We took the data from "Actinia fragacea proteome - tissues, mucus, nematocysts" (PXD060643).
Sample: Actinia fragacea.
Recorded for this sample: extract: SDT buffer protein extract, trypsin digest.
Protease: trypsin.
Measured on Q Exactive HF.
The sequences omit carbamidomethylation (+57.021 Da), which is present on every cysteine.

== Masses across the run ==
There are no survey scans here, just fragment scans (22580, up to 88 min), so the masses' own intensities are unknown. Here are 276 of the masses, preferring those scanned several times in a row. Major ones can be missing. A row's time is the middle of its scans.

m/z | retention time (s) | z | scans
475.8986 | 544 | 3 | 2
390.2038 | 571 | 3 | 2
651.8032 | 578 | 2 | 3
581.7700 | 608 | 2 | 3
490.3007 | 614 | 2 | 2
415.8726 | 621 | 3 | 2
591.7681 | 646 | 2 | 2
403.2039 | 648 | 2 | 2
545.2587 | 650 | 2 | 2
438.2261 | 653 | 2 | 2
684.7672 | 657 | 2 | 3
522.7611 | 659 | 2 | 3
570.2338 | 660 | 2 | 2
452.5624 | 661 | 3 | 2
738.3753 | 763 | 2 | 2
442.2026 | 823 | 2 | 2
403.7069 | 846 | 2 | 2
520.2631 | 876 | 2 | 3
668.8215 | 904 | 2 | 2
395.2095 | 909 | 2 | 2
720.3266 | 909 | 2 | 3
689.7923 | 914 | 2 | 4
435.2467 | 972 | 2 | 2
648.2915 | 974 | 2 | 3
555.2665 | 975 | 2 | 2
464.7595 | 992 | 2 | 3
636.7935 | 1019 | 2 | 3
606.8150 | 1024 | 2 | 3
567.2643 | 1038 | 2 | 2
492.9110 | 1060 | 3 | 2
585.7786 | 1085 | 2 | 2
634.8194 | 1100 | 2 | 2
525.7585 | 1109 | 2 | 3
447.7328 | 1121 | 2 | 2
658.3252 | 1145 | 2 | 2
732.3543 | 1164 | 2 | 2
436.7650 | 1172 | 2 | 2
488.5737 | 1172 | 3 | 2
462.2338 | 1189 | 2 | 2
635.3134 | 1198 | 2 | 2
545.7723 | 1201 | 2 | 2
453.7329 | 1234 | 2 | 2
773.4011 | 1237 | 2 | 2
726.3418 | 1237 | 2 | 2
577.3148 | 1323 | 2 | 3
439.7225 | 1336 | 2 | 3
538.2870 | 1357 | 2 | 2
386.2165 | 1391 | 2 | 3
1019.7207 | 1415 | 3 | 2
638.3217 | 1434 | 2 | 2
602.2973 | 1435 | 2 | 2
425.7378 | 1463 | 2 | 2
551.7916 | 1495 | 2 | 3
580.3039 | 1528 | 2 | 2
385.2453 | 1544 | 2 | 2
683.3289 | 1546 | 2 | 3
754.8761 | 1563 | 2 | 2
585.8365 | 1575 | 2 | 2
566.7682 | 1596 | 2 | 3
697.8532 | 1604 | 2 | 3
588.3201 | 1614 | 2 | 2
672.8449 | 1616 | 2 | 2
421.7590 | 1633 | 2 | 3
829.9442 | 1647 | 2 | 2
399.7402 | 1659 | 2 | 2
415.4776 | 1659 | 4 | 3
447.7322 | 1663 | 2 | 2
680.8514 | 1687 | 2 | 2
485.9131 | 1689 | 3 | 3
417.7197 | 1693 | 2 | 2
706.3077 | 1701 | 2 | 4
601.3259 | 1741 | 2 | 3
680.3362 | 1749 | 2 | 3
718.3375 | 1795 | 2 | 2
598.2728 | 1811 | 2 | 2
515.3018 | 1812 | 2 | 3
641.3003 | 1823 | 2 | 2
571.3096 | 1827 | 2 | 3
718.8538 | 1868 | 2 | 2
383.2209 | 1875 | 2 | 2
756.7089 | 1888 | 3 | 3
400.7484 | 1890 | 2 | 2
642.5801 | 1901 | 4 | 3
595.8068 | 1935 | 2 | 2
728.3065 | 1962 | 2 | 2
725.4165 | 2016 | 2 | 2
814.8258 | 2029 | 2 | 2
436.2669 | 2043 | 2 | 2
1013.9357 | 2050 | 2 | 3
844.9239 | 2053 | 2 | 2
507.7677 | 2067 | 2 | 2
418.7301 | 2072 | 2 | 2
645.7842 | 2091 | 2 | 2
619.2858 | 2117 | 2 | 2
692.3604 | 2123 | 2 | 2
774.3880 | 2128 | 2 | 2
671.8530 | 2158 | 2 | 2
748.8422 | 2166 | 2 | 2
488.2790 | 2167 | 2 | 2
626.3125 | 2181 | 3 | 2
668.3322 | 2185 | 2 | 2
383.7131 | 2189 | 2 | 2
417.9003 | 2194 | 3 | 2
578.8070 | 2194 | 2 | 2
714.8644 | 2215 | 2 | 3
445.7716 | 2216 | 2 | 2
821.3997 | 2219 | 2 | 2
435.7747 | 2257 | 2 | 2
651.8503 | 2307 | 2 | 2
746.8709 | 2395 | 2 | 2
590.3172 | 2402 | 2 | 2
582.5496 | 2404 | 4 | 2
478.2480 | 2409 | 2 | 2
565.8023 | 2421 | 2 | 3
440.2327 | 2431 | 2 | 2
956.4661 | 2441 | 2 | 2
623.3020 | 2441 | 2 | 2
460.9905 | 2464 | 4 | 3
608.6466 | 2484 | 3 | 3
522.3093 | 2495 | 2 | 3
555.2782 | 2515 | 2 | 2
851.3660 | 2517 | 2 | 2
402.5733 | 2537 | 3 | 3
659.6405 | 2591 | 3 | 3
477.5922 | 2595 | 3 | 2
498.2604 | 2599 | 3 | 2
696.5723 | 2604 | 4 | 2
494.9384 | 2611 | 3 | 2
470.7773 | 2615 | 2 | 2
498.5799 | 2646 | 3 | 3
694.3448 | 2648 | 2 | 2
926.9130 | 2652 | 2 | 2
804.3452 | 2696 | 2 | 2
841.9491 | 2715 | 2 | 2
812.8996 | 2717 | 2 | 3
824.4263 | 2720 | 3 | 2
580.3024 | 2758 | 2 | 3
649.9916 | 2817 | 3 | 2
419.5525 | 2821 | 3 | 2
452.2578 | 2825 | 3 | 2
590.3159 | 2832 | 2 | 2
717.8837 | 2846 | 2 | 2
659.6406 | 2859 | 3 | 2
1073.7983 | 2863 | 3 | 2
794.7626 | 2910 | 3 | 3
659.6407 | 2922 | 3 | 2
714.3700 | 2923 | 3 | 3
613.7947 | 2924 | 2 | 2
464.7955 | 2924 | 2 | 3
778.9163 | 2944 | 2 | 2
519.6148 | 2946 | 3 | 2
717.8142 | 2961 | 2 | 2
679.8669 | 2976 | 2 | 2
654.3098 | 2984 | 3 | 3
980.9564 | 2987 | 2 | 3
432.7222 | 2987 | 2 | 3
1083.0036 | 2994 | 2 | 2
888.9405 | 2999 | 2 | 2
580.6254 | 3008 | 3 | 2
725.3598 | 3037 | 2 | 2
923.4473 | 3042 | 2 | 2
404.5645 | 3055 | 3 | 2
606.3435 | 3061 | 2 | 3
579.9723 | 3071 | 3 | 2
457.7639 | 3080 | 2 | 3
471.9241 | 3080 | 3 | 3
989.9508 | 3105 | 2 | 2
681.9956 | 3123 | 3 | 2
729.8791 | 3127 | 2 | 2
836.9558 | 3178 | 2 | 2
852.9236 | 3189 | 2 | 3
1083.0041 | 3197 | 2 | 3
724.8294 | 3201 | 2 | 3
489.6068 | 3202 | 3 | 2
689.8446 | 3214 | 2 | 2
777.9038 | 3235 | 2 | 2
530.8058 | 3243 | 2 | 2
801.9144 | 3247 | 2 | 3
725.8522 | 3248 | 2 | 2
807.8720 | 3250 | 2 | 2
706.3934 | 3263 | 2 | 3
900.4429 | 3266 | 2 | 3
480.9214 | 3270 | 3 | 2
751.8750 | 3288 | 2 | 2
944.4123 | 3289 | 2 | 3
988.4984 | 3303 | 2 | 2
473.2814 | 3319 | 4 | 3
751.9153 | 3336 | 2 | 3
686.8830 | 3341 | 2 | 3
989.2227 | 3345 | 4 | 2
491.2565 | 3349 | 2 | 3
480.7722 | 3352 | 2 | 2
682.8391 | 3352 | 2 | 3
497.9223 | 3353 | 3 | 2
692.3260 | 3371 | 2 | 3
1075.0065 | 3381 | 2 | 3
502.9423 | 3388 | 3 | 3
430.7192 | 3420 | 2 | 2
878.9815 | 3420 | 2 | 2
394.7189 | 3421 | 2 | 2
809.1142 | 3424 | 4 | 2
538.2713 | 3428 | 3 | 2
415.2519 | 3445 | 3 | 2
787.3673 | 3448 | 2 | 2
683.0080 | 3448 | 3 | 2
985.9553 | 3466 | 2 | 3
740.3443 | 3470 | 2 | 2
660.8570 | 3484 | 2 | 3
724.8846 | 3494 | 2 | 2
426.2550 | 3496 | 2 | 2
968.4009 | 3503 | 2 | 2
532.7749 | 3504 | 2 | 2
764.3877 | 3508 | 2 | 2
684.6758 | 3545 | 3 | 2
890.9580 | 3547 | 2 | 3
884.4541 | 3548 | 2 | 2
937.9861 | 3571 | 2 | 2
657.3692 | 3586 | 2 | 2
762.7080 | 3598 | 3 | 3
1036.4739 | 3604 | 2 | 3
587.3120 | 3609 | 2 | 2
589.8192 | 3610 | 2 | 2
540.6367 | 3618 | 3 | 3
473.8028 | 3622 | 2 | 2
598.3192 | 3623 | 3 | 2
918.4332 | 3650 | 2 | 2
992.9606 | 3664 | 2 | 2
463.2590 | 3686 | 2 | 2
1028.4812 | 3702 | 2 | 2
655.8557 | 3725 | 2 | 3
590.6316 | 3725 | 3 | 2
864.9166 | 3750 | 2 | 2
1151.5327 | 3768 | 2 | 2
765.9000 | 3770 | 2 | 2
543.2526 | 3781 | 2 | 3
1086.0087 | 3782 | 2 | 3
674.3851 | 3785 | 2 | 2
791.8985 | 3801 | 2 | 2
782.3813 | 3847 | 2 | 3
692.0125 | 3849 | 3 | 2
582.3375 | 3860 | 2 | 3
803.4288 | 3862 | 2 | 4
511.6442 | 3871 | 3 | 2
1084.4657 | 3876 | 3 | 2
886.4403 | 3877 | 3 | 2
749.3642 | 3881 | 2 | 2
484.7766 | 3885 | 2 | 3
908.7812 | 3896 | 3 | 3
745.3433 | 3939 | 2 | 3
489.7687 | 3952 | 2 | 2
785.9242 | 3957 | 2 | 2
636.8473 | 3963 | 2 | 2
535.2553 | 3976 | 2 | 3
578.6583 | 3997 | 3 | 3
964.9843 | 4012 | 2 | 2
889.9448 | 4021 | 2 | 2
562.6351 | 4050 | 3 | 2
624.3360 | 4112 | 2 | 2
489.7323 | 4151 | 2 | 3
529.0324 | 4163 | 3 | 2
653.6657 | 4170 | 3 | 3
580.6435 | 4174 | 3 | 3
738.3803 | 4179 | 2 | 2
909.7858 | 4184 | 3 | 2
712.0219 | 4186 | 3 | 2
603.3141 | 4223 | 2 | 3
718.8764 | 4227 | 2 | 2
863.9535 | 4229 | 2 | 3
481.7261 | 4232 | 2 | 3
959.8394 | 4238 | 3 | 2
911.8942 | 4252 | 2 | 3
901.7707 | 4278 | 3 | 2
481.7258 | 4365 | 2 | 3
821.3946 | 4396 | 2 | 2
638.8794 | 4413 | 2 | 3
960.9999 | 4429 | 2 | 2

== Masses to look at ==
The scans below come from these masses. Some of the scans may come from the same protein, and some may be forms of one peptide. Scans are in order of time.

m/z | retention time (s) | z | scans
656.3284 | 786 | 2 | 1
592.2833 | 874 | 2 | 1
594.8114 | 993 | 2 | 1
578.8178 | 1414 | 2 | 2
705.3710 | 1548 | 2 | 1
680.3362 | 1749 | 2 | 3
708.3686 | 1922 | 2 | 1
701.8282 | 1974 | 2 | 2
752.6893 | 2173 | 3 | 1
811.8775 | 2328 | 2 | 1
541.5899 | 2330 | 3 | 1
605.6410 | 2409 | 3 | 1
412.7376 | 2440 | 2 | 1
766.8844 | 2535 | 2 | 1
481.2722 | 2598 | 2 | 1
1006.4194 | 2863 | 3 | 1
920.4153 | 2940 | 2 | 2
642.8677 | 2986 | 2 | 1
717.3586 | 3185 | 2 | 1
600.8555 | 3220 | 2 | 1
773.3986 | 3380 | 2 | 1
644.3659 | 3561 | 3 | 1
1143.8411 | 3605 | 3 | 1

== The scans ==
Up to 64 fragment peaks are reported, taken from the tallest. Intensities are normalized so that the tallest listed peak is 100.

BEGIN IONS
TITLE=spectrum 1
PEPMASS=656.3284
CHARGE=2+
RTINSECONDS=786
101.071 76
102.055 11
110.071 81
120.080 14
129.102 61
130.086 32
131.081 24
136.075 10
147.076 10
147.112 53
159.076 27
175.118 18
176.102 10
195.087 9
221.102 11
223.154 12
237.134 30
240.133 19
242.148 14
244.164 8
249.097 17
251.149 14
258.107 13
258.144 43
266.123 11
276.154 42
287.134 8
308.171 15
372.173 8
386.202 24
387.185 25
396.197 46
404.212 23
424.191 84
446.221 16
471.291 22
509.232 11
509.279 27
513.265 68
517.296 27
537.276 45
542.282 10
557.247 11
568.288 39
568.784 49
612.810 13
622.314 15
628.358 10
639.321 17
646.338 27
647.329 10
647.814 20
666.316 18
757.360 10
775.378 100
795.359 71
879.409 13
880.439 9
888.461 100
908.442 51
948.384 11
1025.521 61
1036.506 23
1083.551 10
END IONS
Assignment: SAQHIEEIQEK (secure)
Ion assignments: 147.112 = y1 +K, 276.154 = y2 +E, 404.212 = y3 +Q, 517.296 = y4 +I, 646.338 = y5 +E, 775.378 = y6 +E, 888.461 = y7 +I, 1025.521 = y8 +H, 513.265 = y8(2+), 612.810 = y10(2+) +AQ, 159.076 = b2 +SA, 287.134 = b3 +Q, 424.191 = b4 +H, 537.276 = b5 +I, 666.316 = b6 +E, 795.359 = b7 +E, 908.442 = b8 +I, 1036.506 = b9 +Q, 129.102 = y1-H2O, 130.086 = y1-NH3, 258.144 = y2-H2O, 386.202 = y3-H2O, 387.185 = y3-NH3, 568.288 = y9-H2O(2+), 568.784 = y9-NH3(2+), 131.081 = a2, 396.197 = a4, 509.279 = a5, 647.329 = precursor-H2O(2+), 647.814 = precursor-NH3(2+), 223.154 = internal HI-CO, 242.148 = internal IQ, 251.149 = internal HI, 258.107 = internal QE, 266.123 = internal QH, 372.173 = internal IEE, 509.232 = internal HIEE, 101.071 = Q immonium, 102.055 = E immonium, 110.071 = H immonium

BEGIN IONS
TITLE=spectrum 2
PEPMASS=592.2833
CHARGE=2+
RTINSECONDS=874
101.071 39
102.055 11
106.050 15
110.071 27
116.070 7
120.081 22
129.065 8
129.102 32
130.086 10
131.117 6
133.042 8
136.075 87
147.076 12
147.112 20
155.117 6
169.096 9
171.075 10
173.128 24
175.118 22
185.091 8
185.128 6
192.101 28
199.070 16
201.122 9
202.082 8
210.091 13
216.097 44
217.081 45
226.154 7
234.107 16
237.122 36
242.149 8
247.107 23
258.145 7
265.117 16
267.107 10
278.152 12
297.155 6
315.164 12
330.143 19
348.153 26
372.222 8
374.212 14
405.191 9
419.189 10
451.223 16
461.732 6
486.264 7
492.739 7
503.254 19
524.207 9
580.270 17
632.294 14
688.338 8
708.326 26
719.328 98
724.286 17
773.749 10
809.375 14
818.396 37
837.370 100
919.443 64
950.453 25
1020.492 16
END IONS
Assignment: YTTVSEEAQR (secure)
Ion assignments: 175.118 = y1 +R, 374.212 = y3 +AQ, 503.254 = y4 +E, 632.294 = y5 +E, 719.328 = y6 +S, 818.396 = y7 +V, 919.443 = y8 +T, 1020.492 = y9 +T, 265.117 = b2 +YT, 451.223 = y8-H2O(2+), 247.107 = b2-H2O, 348.153 = b3-H2O, 237.122 = a2, 101.071 = Q immonium, 102.055 = E immonium, 136.075 = Y immonium

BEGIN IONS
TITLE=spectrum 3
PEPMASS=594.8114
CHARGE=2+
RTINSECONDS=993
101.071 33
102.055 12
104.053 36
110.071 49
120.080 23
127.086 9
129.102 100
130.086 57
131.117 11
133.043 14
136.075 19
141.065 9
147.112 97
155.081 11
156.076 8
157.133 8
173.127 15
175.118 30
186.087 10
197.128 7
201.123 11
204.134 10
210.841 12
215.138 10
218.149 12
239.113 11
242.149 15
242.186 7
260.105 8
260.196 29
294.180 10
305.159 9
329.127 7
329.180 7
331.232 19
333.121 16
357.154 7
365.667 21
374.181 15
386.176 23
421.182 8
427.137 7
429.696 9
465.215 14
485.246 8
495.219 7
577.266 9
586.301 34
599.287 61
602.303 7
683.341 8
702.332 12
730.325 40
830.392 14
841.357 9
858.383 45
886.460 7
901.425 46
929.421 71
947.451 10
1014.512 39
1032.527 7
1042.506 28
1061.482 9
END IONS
Assignment: RNDVNMQALK (secure)
Ion assignments: 147.112 = y1 +K, 260.196 = y2 +L, 331.232 = y3 +A, 386.176 = b3 +RND, 485.246 = b4 +V, 599.287 = b5 +N, 730.325 = b6 +M, 365.667 = b6(2+), 858.383 = b7 +Q, 429.696 = b7(2+), 929.421 = b8 +A, 465.215 = b8(2+), 1042.506 = b9 +L, 129.102 = y1-H2O, 130.086 = y1-NH3, 242.186 = y2-H2O, 357.154 = b6-NH3(2+), 841.357 = b7-NH3, 421.182 = b7-NH3(2+), 702.332 = a6, 830.392 = a7, 901.425 = a8, 1014.512 = a9, 586.301 = precursor-NH3(2+), 260.105 = internal MQ, 101.071 = Q immonium, 104.053 = M immonium

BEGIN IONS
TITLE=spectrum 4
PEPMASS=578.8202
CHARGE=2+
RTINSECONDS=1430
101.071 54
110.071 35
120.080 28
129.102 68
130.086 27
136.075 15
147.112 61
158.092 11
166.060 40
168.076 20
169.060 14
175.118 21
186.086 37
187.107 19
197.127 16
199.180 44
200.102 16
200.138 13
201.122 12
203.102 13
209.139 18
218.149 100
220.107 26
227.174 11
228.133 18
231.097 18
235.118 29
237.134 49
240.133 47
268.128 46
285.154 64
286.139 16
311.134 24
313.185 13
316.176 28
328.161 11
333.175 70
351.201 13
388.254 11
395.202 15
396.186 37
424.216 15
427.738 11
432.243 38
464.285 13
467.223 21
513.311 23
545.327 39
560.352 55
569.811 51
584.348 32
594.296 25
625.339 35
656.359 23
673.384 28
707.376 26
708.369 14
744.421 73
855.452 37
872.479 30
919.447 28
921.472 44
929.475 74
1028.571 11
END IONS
Assignment: QGVQAQLVDAK (secure)
Ion assignments: 147.112 = y1 +K, 218.149 = y2 +A, 333.175 = y3 +D, 432.243 = y4 +V, 545.327 = y5 +L, 673.384 = y6 +Q, 744.421 = y7 +A, 872.479 = y8 +Q, 1028.571 = y10 +GV, 186.086 = b2 +QG, 285.154 = b3 +V, 129.102 = y1-H2O, 130.086 = y1-NH3, 200.138 = y2-H2O, 201.122 = y2-NH3, 656.359 = y6-NH3, 855.452 = y8-NH3, 427.738 = y8-H2O(2+), 168.076 = b2-H2O, 169.060 = b2-NH3, 268.128 = b3-NH3, 395.202 = b4-H2O, 396.186 = b4-NH3, 467.223 = b5-NH3, 594.296 = b6-H2O, 707.376 = b7-H2O, 708.369 = b7-NH3, 921.472 = b9-H2O, 101.071 = a1, 158.092 = a2, 569.811 = precursor-H2O(2+), 200.102 = internal QA, 228.133 = internal VQ, 286.139 = internal VDA, 313.185 = internal AQL, 328.161 = internal QAQ

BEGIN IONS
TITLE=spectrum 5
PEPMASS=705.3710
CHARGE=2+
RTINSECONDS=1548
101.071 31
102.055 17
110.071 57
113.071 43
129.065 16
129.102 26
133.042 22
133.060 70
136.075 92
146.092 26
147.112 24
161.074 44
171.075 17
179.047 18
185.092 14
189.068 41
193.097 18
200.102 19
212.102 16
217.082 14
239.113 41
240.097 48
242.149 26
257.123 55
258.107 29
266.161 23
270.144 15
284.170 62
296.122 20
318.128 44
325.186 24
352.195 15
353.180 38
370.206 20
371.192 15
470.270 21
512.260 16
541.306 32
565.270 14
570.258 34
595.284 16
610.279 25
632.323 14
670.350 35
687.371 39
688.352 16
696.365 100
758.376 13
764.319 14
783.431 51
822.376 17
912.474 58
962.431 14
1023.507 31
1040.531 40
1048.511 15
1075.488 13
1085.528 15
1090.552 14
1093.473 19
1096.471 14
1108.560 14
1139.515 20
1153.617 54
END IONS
Assignment: QQIQELEASVHK (secure)
Ion assignments: 147.112 = y1 +K, 284.170 = y2 +H, 470.270 = y4 +SV, 541.306 = y5 +A, 670.350 = y6 +E, 783.431 = y7 +L, 912.474 = y8 +E, 1040.531 = y9 +Q, 1153.617 = y10 +I, 257.123 = b2 +QQ, 370.206 = b3 +I, 632.323 = b11(2+), 129.102 = y1-H2O, 266.161 = y2-H2O, 1023.507 = y9-NH3, 512.260 = y9-NH3(2+), 239.113 = b2-H2O, 240.097 = b2-NH3, 352.195 = b3-H2O, 353.180 = b3-NH3, 610.279 = b5-NH3, 1108.560 = b10-H2O, 101.071 = a1, 696.365 = precursor-H2O(2+), 242.149 = internal QI, 258.107 = internal QE, 371.192 = internal IQE, 102.055 = E immonium, 110.071 = H immonium

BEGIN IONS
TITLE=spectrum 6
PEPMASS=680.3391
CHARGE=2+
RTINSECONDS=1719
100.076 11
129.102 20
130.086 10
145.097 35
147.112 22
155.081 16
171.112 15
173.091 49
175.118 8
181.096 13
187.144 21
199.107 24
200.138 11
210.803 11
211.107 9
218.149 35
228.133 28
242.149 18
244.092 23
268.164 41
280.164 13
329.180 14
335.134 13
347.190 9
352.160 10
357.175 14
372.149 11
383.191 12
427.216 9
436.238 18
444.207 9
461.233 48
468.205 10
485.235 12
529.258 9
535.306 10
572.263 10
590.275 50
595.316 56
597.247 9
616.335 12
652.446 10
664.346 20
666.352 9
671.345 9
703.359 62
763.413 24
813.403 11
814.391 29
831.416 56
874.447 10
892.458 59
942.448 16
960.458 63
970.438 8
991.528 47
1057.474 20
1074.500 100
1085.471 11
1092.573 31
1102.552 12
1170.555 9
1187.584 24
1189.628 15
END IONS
Assignment: ATLNEQLENEAK (secure)
Ion assignments: 147.112 = y1 +K, 218.149 = y2 +A, 347.190 = y3 +E, 461.233 = y4 +N, 590.275 = y5 +E, 703.359 = y6 +L, 831.416 = y7 +Q, 960.458 = y8 +E, 1074.500 = y9 +N, 1187.584 = y10 +L, 173.091 = b2 +AT, 529.258 = b5 +LNE, 129.102 = y1-H2O, 130.086 = y1-NH3, 200.138 = y2-H2O, 329.180 = y3-H2O, 444.207 = y4-NH3, 572.263 = y5-H2O, 813.403 = y7-H2O, 814.391 = y7-NH3, 942.448 = y8-H2O, 1057.474 = y9-NH3, 1170.555 = y10-NH3, 155.081 = b2-H2O, 268.164 = b3-H2O, 383.191 = b4-NH3, 145.097 = a2, 228.133 = internal LN, 242.149 = internal QL, 244.092 = internal NE, 357.175 = internal LNE, 372.149 = internal NEQ, 485.235 = internal LNEQ

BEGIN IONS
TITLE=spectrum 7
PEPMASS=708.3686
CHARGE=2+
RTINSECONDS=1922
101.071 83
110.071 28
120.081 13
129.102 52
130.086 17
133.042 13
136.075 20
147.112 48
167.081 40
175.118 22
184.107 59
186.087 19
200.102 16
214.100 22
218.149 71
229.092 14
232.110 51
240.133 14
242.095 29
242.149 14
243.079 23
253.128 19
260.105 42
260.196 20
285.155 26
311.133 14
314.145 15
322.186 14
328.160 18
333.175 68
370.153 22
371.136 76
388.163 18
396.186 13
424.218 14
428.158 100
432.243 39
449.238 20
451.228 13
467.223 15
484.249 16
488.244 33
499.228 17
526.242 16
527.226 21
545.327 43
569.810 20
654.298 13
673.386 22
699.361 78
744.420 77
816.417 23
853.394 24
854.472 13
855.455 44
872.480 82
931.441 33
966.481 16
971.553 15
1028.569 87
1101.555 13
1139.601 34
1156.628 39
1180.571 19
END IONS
Compared with scan 4, this peptide measures about 259.10 Da heavier. Recurring here: that scan's y2, y3, y4, y5, y6, y7, y8 and y10.
Assignment: QMQGVQAQLVDAK (secure)
Ion assignments: 147.112 = y1 +K, 218.149 = y2 +A, 333.175 = y3 +D, 432.243 = y4 +V, 545.327 = y5 +L, 673.386 = y6 +Q, 744.420 = y7 +A, 872.480 = y8 +Q, 971.553 = y9 +V, 1028.569 = y10 +G, 1156.628 = y11 +Q, 260.105 = b2 +QM, 388.163 = b3 +Q, 129.102 = y1-H2O, 130.086 = y1-NH3, 854.472 = y8-H2O, 855.455 = y8-NH3, 1139.601 = y11-NH3, 569.810 = y11-H2O(2+), 242.095 = b2-H2O, 243.079 = b2-NH3, 370.153 = b3-H2O, 371.136 = b3-NH3, 428.158 = b4-NH3, 526.242 = b5-H2O, 527.226 = b5-NH3, 654.298 = b6-H2O, 853.394 = b8-H2O, 966.481 = b9-H2O, 1180.571 = b11-H2O, 101.071 = a1, 232.110 = a2, 699.361 = precursor-H2O(2+), 186.087 = internal QG, 200.102 = internal QA, 242.149 = internal QL, 285.155 = internal QGV, 328.160 = internal QAQ
Likely interfering peptide: AEDGLDSQLPSER, 2+, precursor 708.83. Ions: 175.118 = y1, 488.244 = y4, 816.417 = y7, 931.441 = y8, 1101.555 = y10

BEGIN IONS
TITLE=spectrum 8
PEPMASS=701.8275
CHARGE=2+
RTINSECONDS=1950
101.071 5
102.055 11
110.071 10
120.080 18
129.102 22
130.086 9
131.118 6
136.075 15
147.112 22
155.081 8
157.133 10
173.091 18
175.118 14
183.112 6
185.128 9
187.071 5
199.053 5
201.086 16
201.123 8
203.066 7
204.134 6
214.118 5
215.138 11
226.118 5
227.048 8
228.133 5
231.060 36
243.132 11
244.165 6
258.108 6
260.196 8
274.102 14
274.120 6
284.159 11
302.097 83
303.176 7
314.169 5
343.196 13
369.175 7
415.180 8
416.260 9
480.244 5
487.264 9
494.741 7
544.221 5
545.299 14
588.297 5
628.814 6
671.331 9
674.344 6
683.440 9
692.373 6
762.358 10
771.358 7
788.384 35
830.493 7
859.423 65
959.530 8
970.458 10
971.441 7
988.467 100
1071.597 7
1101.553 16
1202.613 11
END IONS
Assignment: DDALEANEELQR (secure)
Ion assignments: 175.118 = y1 +R, 303.176 = y2 +Q, 416.260 = y3 +L, 545.299 = y4 +E, 674.344 = y5 +E, 788.384 = y6 +N, 859.423 = y7 +A, 988.467 = y8 +E, 494.741 = y8(2+), 1101.553 = y9 +L, 231.060 = b2 +DD, 302.097 = b3 +A, 415.180 = b4 +L, 544.221 = b5 +E, 771.358 = y6-NH3, 970.458 = y8-H2O, 971.441 = y8-NH3, 203.066 = a2, 274.102 = a3, 157.133 = internal AL-CO, 173.091 = internal EA-CO, 185.128 = internal AL, 187.071 = internal DA, 201.086 = internal EA, 215.138 = internal LE-CO, 243.132 = internal LE, 314.169 = internal ALE, 101.071 = Q immonium, 102.055 = E immonium

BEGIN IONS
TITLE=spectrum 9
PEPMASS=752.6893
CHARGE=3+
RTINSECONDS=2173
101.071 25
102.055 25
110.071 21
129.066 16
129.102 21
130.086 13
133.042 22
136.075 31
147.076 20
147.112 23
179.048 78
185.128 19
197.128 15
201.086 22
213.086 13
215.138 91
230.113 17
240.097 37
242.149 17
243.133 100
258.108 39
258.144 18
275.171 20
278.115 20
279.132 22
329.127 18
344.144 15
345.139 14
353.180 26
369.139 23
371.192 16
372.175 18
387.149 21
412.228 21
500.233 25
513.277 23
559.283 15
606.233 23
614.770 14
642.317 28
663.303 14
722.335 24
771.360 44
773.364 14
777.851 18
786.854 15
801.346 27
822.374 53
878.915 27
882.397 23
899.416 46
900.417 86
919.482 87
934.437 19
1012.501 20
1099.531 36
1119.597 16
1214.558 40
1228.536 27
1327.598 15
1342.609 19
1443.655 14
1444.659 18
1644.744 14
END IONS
Assignment: LEEQLAETQDSLQEETHQK (secure)
Ion assignments: 147.112 = y1 +K, 275.171 = y2 +Q, 412.228 = y3 +H, 513.277 = y4 +T, 642.317 = y5 +E, 771.360 = y6 +E, 899.416 = y7 +Q, 1012.501 = y8 +L, 1099.531 = y9 +S, 1214.558 = y10 +D, 1342.609 = y11 +Q, 1443.655 = y12 +T, 722.335 = y12(2+), 786.854 = y13(2+) +E, 822.374 = y14(2+) +A, 878.915 = y15(2+) +L, 243.133 = b2 +LE, 372.175 = b3 +E, 500.233 = b4 +Q, 129.102 = y1-H2O, 130.086 = y1-NH3, 258.144 = y2-NH3, 882.397 = y7-NH3, 663.303 = y11-NH3(2+), 777.851 = y13-H2O(2+), 934.437 = y16-NH3(2+), 215.138 = a2, 185.128 = internal LA, 201.086 = internal AE, 230.113 = internal TQ, 240.097 = internal EQ-H2O, 242.149 = internal QL, 258.108 = internal EQ, 345.139 = internal TQD, 353.180 = internal EQL-H2O, 369.139 = internal EEQ-H2O, 371.192 = internal EQL, 387.149 = internal EEQ, 101.071 = Q immonium, 102.055 = E immonium, 110.071 = H immonium, 1444.659 = y12 13C

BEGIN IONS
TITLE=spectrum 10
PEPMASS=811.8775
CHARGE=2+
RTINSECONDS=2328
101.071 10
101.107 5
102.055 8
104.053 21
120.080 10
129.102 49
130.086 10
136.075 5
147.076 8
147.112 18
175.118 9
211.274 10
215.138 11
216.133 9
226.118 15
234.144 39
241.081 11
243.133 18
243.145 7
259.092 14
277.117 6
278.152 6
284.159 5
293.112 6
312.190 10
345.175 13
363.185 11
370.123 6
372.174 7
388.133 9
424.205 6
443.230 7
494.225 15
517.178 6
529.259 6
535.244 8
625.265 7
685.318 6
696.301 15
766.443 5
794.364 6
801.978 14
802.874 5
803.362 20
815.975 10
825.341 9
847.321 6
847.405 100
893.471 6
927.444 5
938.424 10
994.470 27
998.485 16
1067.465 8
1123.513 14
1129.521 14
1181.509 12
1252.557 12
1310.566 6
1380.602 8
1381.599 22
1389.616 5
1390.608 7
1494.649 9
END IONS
Assignment: KNAQNELEAMMESK (secure)
Ion assignments: 147.112 = y1 +K, 234.144 = y2 +S, 363.185 = y3 +E, 494.225 = y4 +M, 625.265 = y5 +M, 696.301 = y6 +A, 825.341 = y7 +E, 938.424 = y8 +L, 1067.465 = y9 +E, 1181.509 = y10 +N, 1380.602 = y12 +AQ, 1494.649 = y13 +N, 243.145 = b2 +KN, 685.318 = b6, 927.444 = b8 +LE, 998.485 = b9 +A, 1129.521 = b10 +M, 1389.616 = b12 +ME, 129.102 = y1-H2O, 130.086 = y1-NH3, 216.133 = y2-H2O, 345.175 = y3-H2O, 226.118 = b2-NH3, 101.107 = a1, 802.874 = precursor-H2O(2+), 803.362 = precursor-NH3(2+), 372.174 = internal ELE, 101.071 = Q immonium, 102.055 = E immonium, 104.053 = M immonium, 1390.608 = b12 13C

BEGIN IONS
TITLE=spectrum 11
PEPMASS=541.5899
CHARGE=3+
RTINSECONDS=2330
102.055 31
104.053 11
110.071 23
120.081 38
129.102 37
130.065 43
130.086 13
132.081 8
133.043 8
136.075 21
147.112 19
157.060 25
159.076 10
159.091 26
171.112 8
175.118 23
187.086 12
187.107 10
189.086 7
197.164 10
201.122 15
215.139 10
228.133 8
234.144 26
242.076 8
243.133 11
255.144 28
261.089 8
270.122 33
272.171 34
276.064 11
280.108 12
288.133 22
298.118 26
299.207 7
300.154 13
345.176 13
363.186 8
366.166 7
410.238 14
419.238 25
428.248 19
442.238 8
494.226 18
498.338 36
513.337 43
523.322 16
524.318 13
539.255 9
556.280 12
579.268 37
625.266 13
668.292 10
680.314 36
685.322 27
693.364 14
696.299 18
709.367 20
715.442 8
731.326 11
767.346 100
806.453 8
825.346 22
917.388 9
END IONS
The same neutral mass as scan 10, in a different charge state and at about the same time. The peaks in common include that scan's b6, y1, y2, y3, y4, y5, y6 and y7.
Assignment: KNAQNELEAMMESK (secure)
Ion assignments: 147.112 = y1 +K, 234.144 = y2 +S, 363.186 = y3 +E, 494.226 = y4 +M, 625.266 = y5 +M, 696.299 = y6 +A, 825.346 = y7 +E, 442.238 = b4, 556.280 = b5 +N, 685.322 = b6 +E, 129.102 = y1-H2O, 130.086 = y1-NH3, 345.176 = y3-H2O, 539.255 = b5-NH3, 668.292 = b6-NH3, 102.055 = E immonium, 104.053 = M immonium

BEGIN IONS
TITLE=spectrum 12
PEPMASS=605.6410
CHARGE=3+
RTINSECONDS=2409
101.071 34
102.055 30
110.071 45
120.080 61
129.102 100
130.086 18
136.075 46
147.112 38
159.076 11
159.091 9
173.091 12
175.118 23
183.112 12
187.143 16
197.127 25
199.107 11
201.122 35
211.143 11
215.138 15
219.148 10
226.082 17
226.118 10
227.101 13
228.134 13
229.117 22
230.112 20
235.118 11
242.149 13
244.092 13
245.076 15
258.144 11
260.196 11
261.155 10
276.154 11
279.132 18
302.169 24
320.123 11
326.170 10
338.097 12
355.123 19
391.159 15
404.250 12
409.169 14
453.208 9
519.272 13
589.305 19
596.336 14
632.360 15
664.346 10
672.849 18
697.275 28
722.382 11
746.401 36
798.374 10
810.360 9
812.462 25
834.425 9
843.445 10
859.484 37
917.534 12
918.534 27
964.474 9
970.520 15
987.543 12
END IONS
Assignment: QNEVEDLQLNLDKEK (secure)
Ion assignments: 147.112 = y1 +K, 276.154 = y2 +E, 404.250 = y3 +K, 519.272 = y4 +D, 632.360 = y5 +L, 746.401 = y6 +N, 859.484 = y7 +L, 987.543 = y8 +Q, 672.849 = y11(2+) +EDL, 722.382 = y12(2+) +V, 129.102 = y1-H2O, 130.086 = y1-NH3, 258.144 = y2-H2O, 970.520 = y8-NH3, 664.346 = y11-NH3(2+), 226.082 = b2-NH3, 355.123 = b3-NH3, 453.208 = b4-H2O, 697.275 = b6-H2O, 810.360 = b7-H2O, 101.071 = a1, 102.055 = E immonium

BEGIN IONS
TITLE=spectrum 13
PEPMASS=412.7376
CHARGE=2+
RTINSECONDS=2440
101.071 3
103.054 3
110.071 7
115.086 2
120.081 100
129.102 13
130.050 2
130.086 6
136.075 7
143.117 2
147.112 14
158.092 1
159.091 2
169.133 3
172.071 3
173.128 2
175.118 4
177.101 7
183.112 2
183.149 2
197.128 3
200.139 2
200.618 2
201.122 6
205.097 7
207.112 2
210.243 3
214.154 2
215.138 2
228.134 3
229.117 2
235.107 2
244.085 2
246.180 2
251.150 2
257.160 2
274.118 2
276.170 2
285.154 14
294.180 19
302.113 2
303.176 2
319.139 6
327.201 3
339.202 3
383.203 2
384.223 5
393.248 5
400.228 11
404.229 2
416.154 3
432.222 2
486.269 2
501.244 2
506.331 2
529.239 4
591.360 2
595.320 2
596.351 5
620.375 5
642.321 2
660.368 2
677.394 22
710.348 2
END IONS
Assignment: FGNLVFK (secure)
Ion assignments: 147.112 = y1 +K, 294.180 = y2 +F, 393.248 = y3 +V, 506.331 = y4 +L, 620.375 = y5 +N, 677.394 = y6 +G, 339.202 = y6(2+), 205.097 = b2 +FG, 319.139 = b3 +N, 432.222 = b4 +L, 129.102 = y1-H2O, 130.086 = y1-NH3, 276.170 = y2-H2O, 660.368 = y6-NH3, 302.113 = b3-NH3, 177.101 = a2, 404.229 = a4, 172.071 = internal GN, 200.139 = internal NL-CO, 228.134 = internal NL, 285.154 = internal GNL, 327.201 = internal NLV, 384.223 = internal GNLV, 120.081 = F immonium

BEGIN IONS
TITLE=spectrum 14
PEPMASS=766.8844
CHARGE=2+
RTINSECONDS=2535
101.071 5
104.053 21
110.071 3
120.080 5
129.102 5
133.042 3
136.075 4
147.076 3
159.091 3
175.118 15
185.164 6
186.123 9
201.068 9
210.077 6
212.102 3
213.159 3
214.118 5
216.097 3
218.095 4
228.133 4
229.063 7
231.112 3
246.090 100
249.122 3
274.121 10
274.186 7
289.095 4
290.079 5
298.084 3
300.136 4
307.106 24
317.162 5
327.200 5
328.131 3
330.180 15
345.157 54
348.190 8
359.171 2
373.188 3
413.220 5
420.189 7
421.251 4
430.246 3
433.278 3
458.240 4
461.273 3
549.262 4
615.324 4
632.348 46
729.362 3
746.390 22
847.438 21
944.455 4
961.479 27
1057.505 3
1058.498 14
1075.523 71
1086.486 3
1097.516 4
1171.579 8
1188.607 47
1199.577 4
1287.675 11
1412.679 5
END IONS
Assignment: MNVLNNTNPNFVR (secure)
Ion assignments: 175.118 = y1 +R, 274.186 = y2 +V, 421.251 = y3 +F, 632.348 = y5 +PN, 746.390 = y6 +N, 847.438 = y7 +T, 961.479 = y8 +N, 1075.523 = y9 +N, 1188.607 = y10 +L, 1287.675 = y11 +V, 246.090 = b2 +MN, 345.157 = b3 +V, 458.240 = b4 +L, 615.324 = y5-NH3, 729.362 = y6-NH3, 944.455 = y8-NH3, 1057.505 = y9-H2O, 1058.498 = y9-NH3, 1171.579 = y10-NH3, 229.063 = b2-NH3, 328.131 = b3-NH3, 218.095 = a2, 317.162 = a3, 430.246 = a4, 185.164 = internal VL-CO, 186.123 = internal NV-CO, 212.102 = internal NP, 213.159 = internal VL, 214.118 = internal NV, 216.097 = internal NT, 228.133 = internal LN, 327.200 = internal NVL, 359.171 = internal PNF, 104.053 = M immonium, 120.080 = F immonium

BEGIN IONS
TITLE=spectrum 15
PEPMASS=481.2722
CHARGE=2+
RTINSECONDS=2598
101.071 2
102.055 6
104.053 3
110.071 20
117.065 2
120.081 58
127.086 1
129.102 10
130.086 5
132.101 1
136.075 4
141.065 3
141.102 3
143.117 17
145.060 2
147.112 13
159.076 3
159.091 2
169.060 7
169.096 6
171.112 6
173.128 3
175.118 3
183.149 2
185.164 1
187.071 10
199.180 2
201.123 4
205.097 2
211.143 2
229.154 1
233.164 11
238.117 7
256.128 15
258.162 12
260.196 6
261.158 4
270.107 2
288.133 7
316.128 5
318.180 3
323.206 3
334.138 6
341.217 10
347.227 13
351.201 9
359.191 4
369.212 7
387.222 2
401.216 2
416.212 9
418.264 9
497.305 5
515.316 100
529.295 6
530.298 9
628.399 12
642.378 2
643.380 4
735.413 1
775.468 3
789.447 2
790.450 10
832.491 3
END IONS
Assignment: EGFLPASIK (secure)
Ion assignments: 147.112 = y1 +K, 260.196 = y2 +I, 347.227 = y3 +S, 418.264 = y4 +A, 515.316 = y5 +P, 258.162 = y5(2+), 628.399 = y6 +L, 775.468 = y7 +F, 832.491 = y8 +G, 187.071 = b2 +EG, 334.138 = b3 +F, 129.102 = y1-H2O, 130.086 = y1-NH3, 201.123 = y4-NH3(2+), 497.305 = y5-H2O, 169.060 = b2-H2O, 316.128 = b3-H2O, 102.055 = a1, 159.076 = a2, 141.102 = internal PA-CO, 169.096 = internal PA, 183.149 = internal LP-CO, 205.097 = internal GF, 211.143 = internal LP, 233.164 = internal FL-CO, 238.117 = internal PAS-H2O, 256.128 = internal PAS, 261.158 = internal FL, 369.212 = internal LPAS, 120.081 = F immonium
Likely interfering peptide: AVFIIGPDK, 2+, precursor 480.28. Ions: 171.112 = b2, 318.180 = b3, 359.191 = y3, 416.212 = y4, 529.295 = y5, 642.378 = y6, 789.447 = y7

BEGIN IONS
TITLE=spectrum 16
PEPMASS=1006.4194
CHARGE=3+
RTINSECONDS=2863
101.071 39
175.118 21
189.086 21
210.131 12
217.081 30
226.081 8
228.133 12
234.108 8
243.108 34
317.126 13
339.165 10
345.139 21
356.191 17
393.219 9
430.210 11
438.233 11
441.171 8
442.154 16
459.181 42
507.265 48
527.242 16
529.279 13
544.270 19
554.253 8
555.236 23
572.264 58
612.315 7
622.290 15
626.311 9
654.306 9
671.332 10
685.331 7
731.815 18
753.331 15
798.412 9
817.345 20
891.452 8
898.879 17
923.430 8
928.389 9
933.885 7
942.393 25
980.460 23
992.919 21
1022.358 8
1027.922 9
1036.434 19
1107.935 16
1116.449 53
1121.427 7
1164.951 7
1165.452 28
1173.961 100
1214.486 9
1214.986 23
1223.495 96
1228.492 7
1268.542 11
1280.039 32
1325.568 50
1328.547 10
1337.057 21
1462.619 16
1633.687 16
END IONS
Assignment: SEQNLVDCSTSYGNHGCQGGLMDNAFR (secure)
Ion assignments: 175.118 = y1 +R, 393.219 = y3 +AF, 507.265 = y4 +N, 622.290 = y5 +D, 753.331 = y6 +M, 923.430 = y8 +GL, 980.460 = y9 +G, 1268.542 = y11 +CQ, 1325.568 = y12 +G, 1462.619 = y13 +H, 731.815 = y13(2+), 1633.687 = y15 +GN, 817.345 = y15(2+), 898.879 = y16(2+) +Y, 942.393 = y17(2+) +S, 992.919 = y18(2+) +T, 1036.434 = y19(2+) +S, 1116.449 = y20(2+) +C, 1173.961 = y21(2+) +D, 1223.495 = y22(2+) +V, 1280.039 = y23(2+) +L, 1337.057 = y24(2+) +N, 217.081 = b2 +SE, 345.139 = b3 +Q, 459.181 = b4 +N, 572.264 = b5 +L, 671.332 = b6 +V, 933.885 = y17-NH3(2+), 1027.922 = y19-NH3(2+), 1107.935 = y20-NH3(2+), 1164.951 = y21-H2O(2+), 1165.452 = y21-NH3(2+), 1214.486 = y22-H2O(2+), 1214.986 = y22-NH3(2+), 1328.547 = y24-NH3(2+), 441.171 = b4-H2O, 442.154 = b4-NH3, 554.253 = b5-H2O, 555.236 = b5-NH3, 654.306 = b6-NH3, 189.086 = a2, 544.270 = a5, 228.133 = internal NL, 243.108 = internal QN, 356.191 = internal QNL, 101.071 = Q immonium

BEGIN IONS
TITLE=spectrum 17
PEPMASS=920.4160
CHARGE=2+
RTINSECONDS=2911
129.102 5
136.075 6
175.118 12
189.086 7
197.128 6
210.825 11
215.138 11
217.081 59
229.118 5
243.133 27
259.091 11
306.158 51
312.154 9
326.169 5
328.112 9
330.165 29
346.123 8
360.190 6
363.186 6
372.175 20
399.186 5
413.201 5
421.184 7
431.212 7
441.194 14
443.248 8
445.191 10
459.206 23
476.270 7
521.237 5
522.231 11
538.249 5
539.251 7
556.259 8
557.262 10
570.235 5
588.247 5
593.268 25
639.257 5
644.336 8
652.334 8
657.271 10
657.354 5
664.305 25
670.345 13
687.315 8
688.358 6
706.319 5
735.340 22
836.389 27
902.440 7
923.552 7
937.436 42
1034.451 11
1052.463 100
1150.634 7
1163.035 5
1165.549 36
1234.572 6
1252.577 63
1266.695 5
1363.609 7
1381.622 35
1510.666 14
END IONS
Assignment: SELEESIDTTAAATDMR (secure)
Ion assignments: 175.118 = y1 +R, 306.158 = y2 +M, 421.184 = y3 +D, 522.231 = y4 +T, 593.268 = y5 +A, 664.305 = y6 +A, 735.340 = y7 +A, 836.389 = y8 +T, 937.436 = y9 +T, 1052.463 = y10 +D, 1165.549 = y11 +I, 1252.577 = y12 +S, 1381.622 = y13 +E, 1510.666 = y14 +E, 217.081 = b2 +SE, 330.165 = b3 +L, 459.206 = b4 +E, 588.247 = b5 +E, 1034.451 = y10-H2O, 1234.572 = y12-H2O, 1363.609 = y13-H2O, 312.154 = b3-H2O, 441.194 = b4-H2O, 570.235 = b5-H2O, 657.271 = b6-H2O, 189.086 = a2, 431.212 = a4, 215.138 = internal EL-CO, 229.118 = internal ID, 243.133 = internal EL, 259.091 = internal EE, 328.112 = internal EES-H2O, 346.123 = internal EES, 372.175 = internal ELE, 445.191 = internal ESID

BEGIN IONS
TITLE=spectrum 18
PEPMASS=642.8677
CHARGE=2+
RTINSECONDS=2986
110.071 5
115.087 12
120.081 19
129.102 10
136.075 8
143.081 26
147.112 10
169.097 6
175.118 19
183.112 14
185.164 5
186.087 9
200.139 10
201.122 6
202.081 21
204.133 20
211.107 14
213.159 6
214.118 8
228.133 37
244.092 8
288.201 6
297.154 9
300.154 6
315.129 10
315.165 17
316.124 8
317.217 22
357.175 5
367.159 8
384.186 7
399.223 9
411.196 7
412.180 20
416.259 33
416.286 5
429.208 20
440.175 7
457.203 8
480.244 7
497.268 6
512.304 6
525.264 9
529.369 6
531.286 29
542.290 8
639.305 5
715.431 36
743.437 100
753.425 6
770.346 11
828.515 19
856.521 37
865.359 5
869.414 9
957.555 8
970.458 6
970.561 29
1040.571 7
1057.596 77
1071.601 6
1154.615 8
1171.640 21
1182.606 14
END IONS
Assignment: INSNLVLDQLR (secure)
Ion assignments: 175.118 = y1 +R, 288.201 = y2 +L, 416.259 = y3 +Q, 531.286 = y4 +D, 743.437 = y6 +VL, 856.521 = y7 +L, 970.561 = y8 +N, 1057.596 = y9 +S, 1171.640 = y10 +N, 228.133 = b2 +IN, 315.165 = b3 +S, 429.208 = b4 +N, 542.290 = b5 +L, 1040.571 = y9-NH3, 1154.615 = y10-NH3, 211.107 = b2-NH3, 297.154 = b3-H2O, 411.196 = b4-H2O, 412.180 = b4-NH3, 525.264 = b5-NH3, 200.139 = a2, 185.164 = internal LV-CO, 202.081 = internal NS, 213.159 = internal LV, 244.092 = internal DQ, 316.124 = internal NSN, 357.175 = internal LDQ

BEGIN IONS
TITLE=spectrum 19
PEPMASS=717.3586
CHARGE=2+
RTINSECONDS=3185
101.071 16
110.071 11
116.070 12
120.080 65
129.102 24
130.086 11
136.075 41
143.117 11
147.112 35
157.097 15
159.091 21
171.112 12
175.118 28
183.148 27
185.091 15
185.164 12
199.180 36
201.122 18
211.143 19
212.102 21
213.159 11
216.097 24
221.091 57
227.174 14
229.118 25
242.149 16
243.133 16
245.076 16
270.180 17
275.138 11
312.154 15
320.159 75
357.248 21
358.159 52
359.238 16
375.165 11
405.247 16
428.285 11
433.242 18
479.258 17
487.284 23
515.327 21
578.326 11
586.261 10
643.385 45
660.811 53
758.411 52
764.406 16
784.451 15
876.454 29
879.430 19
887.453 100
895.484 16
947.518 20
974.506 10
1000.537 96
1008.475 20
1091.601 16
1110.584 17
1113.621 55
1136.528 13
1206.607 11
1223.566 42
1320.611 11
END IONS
Assignment: IPSQEDWVNFAK (secure)
Ion assignments: 147.112 = y1 +K, 479.258 = y4 +NFA, 578.326 = y5 +V, 764.406 = y6 +W, 879.430 = y7 +D, 1008.475 = y8 +E, 1136.528 = y9 +Q, 1223.566 = y10 +S, 1320.611 = y11 +P, 660.811 = y11(2+), 211.143 = b2 +IP, 129.102 = y1-H2O, 130.086 = y1-NH3, 201.122 = y2-NH3, 183.148 = a2, 270.180 = a3, 101.071 = Q immonium, 120.080 = F immonium, 159.091 = W immonium

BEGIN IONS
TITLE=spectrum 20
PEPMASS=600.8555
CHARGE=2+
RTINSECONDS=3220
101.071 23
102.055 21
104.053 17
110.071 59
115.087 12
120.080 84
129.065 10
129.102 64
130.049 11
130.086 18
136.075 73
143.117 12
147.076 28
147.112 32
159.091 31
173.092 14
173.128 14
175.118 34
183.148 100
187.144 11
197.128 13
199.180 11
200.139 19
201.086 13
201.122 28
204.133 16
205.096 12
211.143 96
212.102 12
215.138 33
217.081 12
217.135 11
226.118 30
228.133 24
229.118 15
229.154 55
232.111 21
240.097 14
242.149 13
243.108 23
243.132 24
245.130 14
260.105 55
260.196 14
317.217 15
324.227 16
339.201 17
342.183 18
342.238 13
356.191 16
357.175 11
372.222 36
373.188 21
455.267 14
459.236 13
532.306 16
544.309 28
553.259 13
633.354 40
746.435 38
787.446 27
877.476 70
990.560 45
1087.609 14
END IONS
Assignment: LPLMITSQLGK (secure)
Ion assignments: 147.112 = y1 +K, 204.133 = y2 +G, 317.217 = y3 +L, 532.306 = y5 +SQ, 633.354 = y6 +T, 746.435 = y7 +I, 877.476 = y8 +M, 990.560 = y9 +L, 1087.609 = y10 +P, 544.309 = y10(2+), 211.143 = b2 +LP, 324.227 = b3 +L, 455.267 = b4 +M, 129.102 = y1-H2O, 130.086 = y1-NH3, 183.148 = a2, 342.183 = internal PLM, 101.071 = Q immonium, 104.053 = M immonium

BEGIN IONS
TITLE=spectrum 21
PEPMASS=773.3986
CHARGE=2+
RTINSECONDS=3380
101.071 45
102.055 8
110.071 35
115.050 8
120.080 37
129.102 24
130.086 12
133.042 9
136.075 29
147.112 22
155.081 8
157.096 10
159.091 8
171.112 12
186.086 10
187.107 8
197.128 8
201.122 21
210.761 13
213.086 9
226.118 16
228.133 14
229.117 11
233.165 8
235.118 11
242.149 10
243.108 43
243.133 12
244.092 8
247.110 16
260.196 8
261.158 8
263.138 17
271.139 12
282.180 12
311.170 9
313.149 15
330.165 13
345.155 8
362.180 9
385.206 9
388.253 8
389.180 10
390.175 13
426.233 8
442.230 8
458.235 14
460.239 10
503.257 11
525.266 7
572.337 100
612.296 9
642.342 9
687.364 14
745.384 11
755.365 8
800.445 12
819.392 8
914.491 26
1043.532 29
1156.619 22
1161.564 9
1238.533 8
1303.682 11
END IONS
Assignment: GGQFLENLDPSQLK (secure)
Ion assignments: 147.112 = y1 +K, 260.196 = y2 +L, 388.253 = y3 +Q, 572.337 = y5 +PS, 687.364 = y6 +D, 800.445 = y7 +L, 914.491 = y8 +N, 1043.532 = y9 +E, 1156.619 = y10 +L, 1303.682 = y11 +F, 115.050 = b2 +GG, 243.108 = b3 +Q, 390.175 = b4 +F, 503.257 = b5 +L, 129.102 = y1-H2O, 130.086 = y1-NH3, 362.180 = a4, 313.149 = internal PSQ, 426.233 = internal PSQL, 101.071 = Q immonium, 102.055 = E immonium, 120.080 = F immonium

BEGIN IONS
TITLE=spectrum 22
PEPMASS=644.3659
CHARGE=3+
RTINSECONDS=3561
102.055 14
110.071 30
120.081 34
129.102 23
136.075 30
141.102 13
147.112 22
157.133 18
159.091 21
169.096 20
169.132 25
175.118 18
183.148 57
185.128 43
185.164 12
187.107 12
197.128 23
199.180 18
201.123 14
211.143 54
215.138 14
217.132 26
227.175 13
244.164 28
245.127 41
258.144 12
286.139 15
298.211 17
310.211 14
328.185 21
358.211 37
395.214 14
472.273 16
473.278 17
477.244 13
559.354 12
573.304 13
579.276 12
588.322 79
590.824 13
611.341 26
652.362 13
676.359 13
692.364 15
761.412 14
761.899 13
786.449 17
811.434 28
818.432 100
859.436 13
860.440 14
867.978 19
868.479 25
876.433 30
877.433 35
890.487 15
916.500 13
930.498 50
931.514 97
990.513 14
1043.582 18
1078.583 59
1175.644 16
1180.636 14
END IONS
Assignment: VPLVNEVHIGSPVIGSWK (secure)
Ion assignments: 147.112 = y1 +K, 477.244 = y4 +GSW, 786.449 = y7 +PVI, 930.498 = y9 +GS, 1043.582 = y10 +I, 1180.636 = y11 +H, 590.824 = y11(2+), 761.899 = y14(2+) +NEV, 811.434 = y15(2+) +V, 867.978 = y16(2+) +L, 916.500 = y17(2+) +P, 611.341 = y17(3+), 197.128 = b2 +VP, 310.211 = b3 +L, 652.362 = b6 +VNE, 129.102 = y1-H2O, 573.304 = y5-NH3, 169.132 = a2, 258.144 = internal IGS, 102.055 = E immonium, 110.071 = H immonium, 159.091 = W immonium, 868.479 = y16(2+) 13C

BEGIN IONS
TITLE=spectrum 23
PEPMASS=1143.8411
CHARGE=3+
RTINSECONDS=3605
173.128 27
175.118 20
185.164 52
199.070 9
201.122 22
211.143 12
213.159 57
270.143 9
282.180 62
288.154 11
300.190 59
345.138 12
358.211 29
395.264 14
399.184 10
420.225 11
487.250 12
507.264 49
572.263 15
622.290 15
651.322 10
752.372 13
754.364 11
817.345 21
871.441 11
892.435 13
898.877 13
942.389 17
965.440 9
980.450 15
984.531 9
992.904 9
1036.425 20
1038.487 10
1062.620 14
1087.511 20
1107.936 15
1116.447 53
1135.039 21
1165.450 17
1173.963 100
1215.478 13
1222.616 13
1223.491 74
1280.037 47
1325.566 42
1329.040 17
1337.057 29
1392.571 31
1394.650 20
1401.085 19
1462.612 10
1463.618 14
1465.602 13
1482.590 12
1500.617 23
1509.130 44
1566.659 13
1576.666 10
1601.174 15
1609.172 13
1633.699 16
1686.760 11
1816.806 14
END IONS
Compared with scan 16, this peptide measures about 412.27 Da heavier. Shared peaks include that scan's y17(2+), y18(2+), y19(2+), y20(2+), y21(2+), y22(2+), y23(2+) and y24(2+). Moved by the same mass: that scan's b4 to 871.441 (b8 here), b5 to 984.531 (b9 here).
Assignment: LVSLSEQNLVDCSTSYGNHGCQGGLMDNAFR (probable)
Ion assignments: 175.118 = y1 +R, 507.264 = y4 +NAF, 622.290 = y5 +D, 980.450 = y9, 1325.566 = y12 +GCQ, 1462.612 = y13 +H, 1576.666 = y14 +N, 1633.699 = y15 +G, 817.345 = y15(2+), 898.877 = y16(2+) +Y, 942.389 = y17(2+) +S, 992.904 = y18(2+) +T, 1036.425 = y19(2+) +S, 1116.447 = y20(2+) +C, 1173.963 = y21(2+) +D, 1223.491 = y22(2+) +V, 1280.037 = y23(2+) +L, 1337.057 = y24(2+) +N, 1401.085 = y25(2+) +Q, 1465.602 = y26(2+) +E, 1509.130 = y27(2+) +S, 1609.172 = y29(2+) +SL, 213.159 = b2 +LV, 300.190 = b3 +S, 871.441 = b8, 984.531 = b9 +L, 1107.936 = y20-NH3(2+), 1165.450 = y21-NH3(2+), 1392.571 = y25-NH3(2+), 1500.617 = y27-NH3(2+), 282.180 = b3-H2O, 395.264 = b4-H2O, 185.164 = a2, 173.128 = internal SL-CO, 201.122 = internal SL, 270.143 = internal SLS-H2O, 288.154 = internal SLS, 345.138 = internal SEQ, 1463.618 = y13 13C
Likely interfering peptide: LPFIEYEGDKVQDANFCIK, 2+, precursor 1143.55. Ions: 211.143 = b2, 358.211 = b3, 420.225 = y3, 752.372 = y6, 892.435 = b7, 1222.616 = y10, 1686.760 = y14

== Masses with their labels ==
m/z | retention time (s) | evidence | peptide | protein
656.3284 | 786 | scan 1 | SAQHIEEIQEK | Myosin-10-like (A0A6P8J216)
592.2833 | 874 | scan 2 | YTTVSEEAQR | Cathepsin L1-like (A0A6P8I1K0)
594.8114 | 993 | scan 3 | RNDVNMQALK | Myosin-10-like (A0A6P8J216)
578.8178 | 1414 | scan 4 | QGVQAQLVDAK | Myosin-10-like (A0A6P8J216)
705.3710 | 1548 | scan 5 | QQIQELEASVHK | Myosin-10-like (A0A6P8J216)
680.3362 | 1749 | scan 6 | ATLNEQLENEAK | Myosin-10-like (A0A6P8J216)
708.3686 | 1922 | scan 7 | QMQGVQAQLVDAK | Myosin-10-like (A0A6P8J216)
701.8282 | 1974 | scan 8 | DDALEANEELQR | Myosin-10-like (A0A6P8J216)
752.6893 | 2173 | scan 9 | LEEQLAETQDSLQEETHQK | Myosin-10-like (A0A6P8J216)
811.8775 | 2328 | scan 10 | KNAQNELEAMMESK | Myosin-10-like (A0A6P8J216)
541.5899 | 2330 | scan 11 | KNAQNELEAMMESK | Myosin-10-like (A0A6P8J216)
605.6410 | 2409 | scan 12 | QNEVEDLQLNLDKEK | Myosin-10-like (A0A6P8J216)
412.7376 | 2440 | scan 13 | FGNLVFK | Myosin-10-like (A0A6P8J216)
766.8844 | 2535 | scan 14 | MNVLNNTNPNFVR | Myosin-10-like (A0A6P8J216)
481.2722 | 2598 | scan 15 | EGFLPASIK | Myosin-10-like (A0A6P8J216)
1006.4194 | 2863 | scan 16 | SEQNLVDCSTSYGNHGCQGGLMDNAFR | Cathepsin L1-like (A0A6P8I1K0)
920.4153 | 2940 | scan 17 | SELEESIDTTAAATDMR | Myosin-10-like (A0A6P8J216)
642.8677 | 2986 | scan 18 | INSNLVLDQLR | Myosin-10-like (A0A6P8J216)
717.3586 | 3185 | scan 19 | IPSQEDWVNFAK | Vacuolar protein sorting-associated protein 13A-like (A0A6P8HSY8)
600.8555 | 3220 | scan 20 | LPLMITSQLGK | Vacuolar protein sorting-associated protein 13A-like (A0A6P8HSY8)
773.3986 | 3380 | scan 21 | GGQFLENLDPSQLK | Vacuolar protein sorting-associated protein 13A-like (A0A6P8HSY8)
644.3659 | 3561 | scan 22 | VPLVNEVHIGSPVIGSWK | Vacuolar protein sorting-associated protein 13A-like (A0A6P8HSY8)
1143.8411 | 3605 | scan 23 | LVSLSEQNLVDCSTSYGNHGCQGGLMDNAFR | Cathepsin L1-like (A0A6P8I1K0)

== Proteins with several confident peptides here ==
- Scans 1, 3, 4, 5, 6, 7, 8, 9, 10, 11, 12, 13, 14, 15, 17 and 18: 15 peptides of Myosin-10-like (LOC116307794, A0A6P8J216, Actinia tenebrosa). These scans cover residues 37-45, 353-359, 653-665, 678-688, 1064-1075, 1141-1157, 1189-1199, 1301-1319, 1353-1365, 1414-1428, 1495-1508, 1552-1561, 1812-1823 and 1896-1907 of its 1961 residues.
- Scans 2, 16 and 23: 3 peptides of Cathepsin L1-like (LOC116295151, A0A6P8I1K0, Actinia tenebrosa). These scans cover residues 37-46 and 152-182 of its 324 residues.
- Scans 19, 20, 21 and 22: 4 peptides of Vacuolar protein sorting-associated protein 13A-like (LOC116294988, A0A6P8HSY8, Actinia tenebrosa). These scans cover residues 15-28, 232-243, 561-571 and 1930-1947 of its 3641 residues.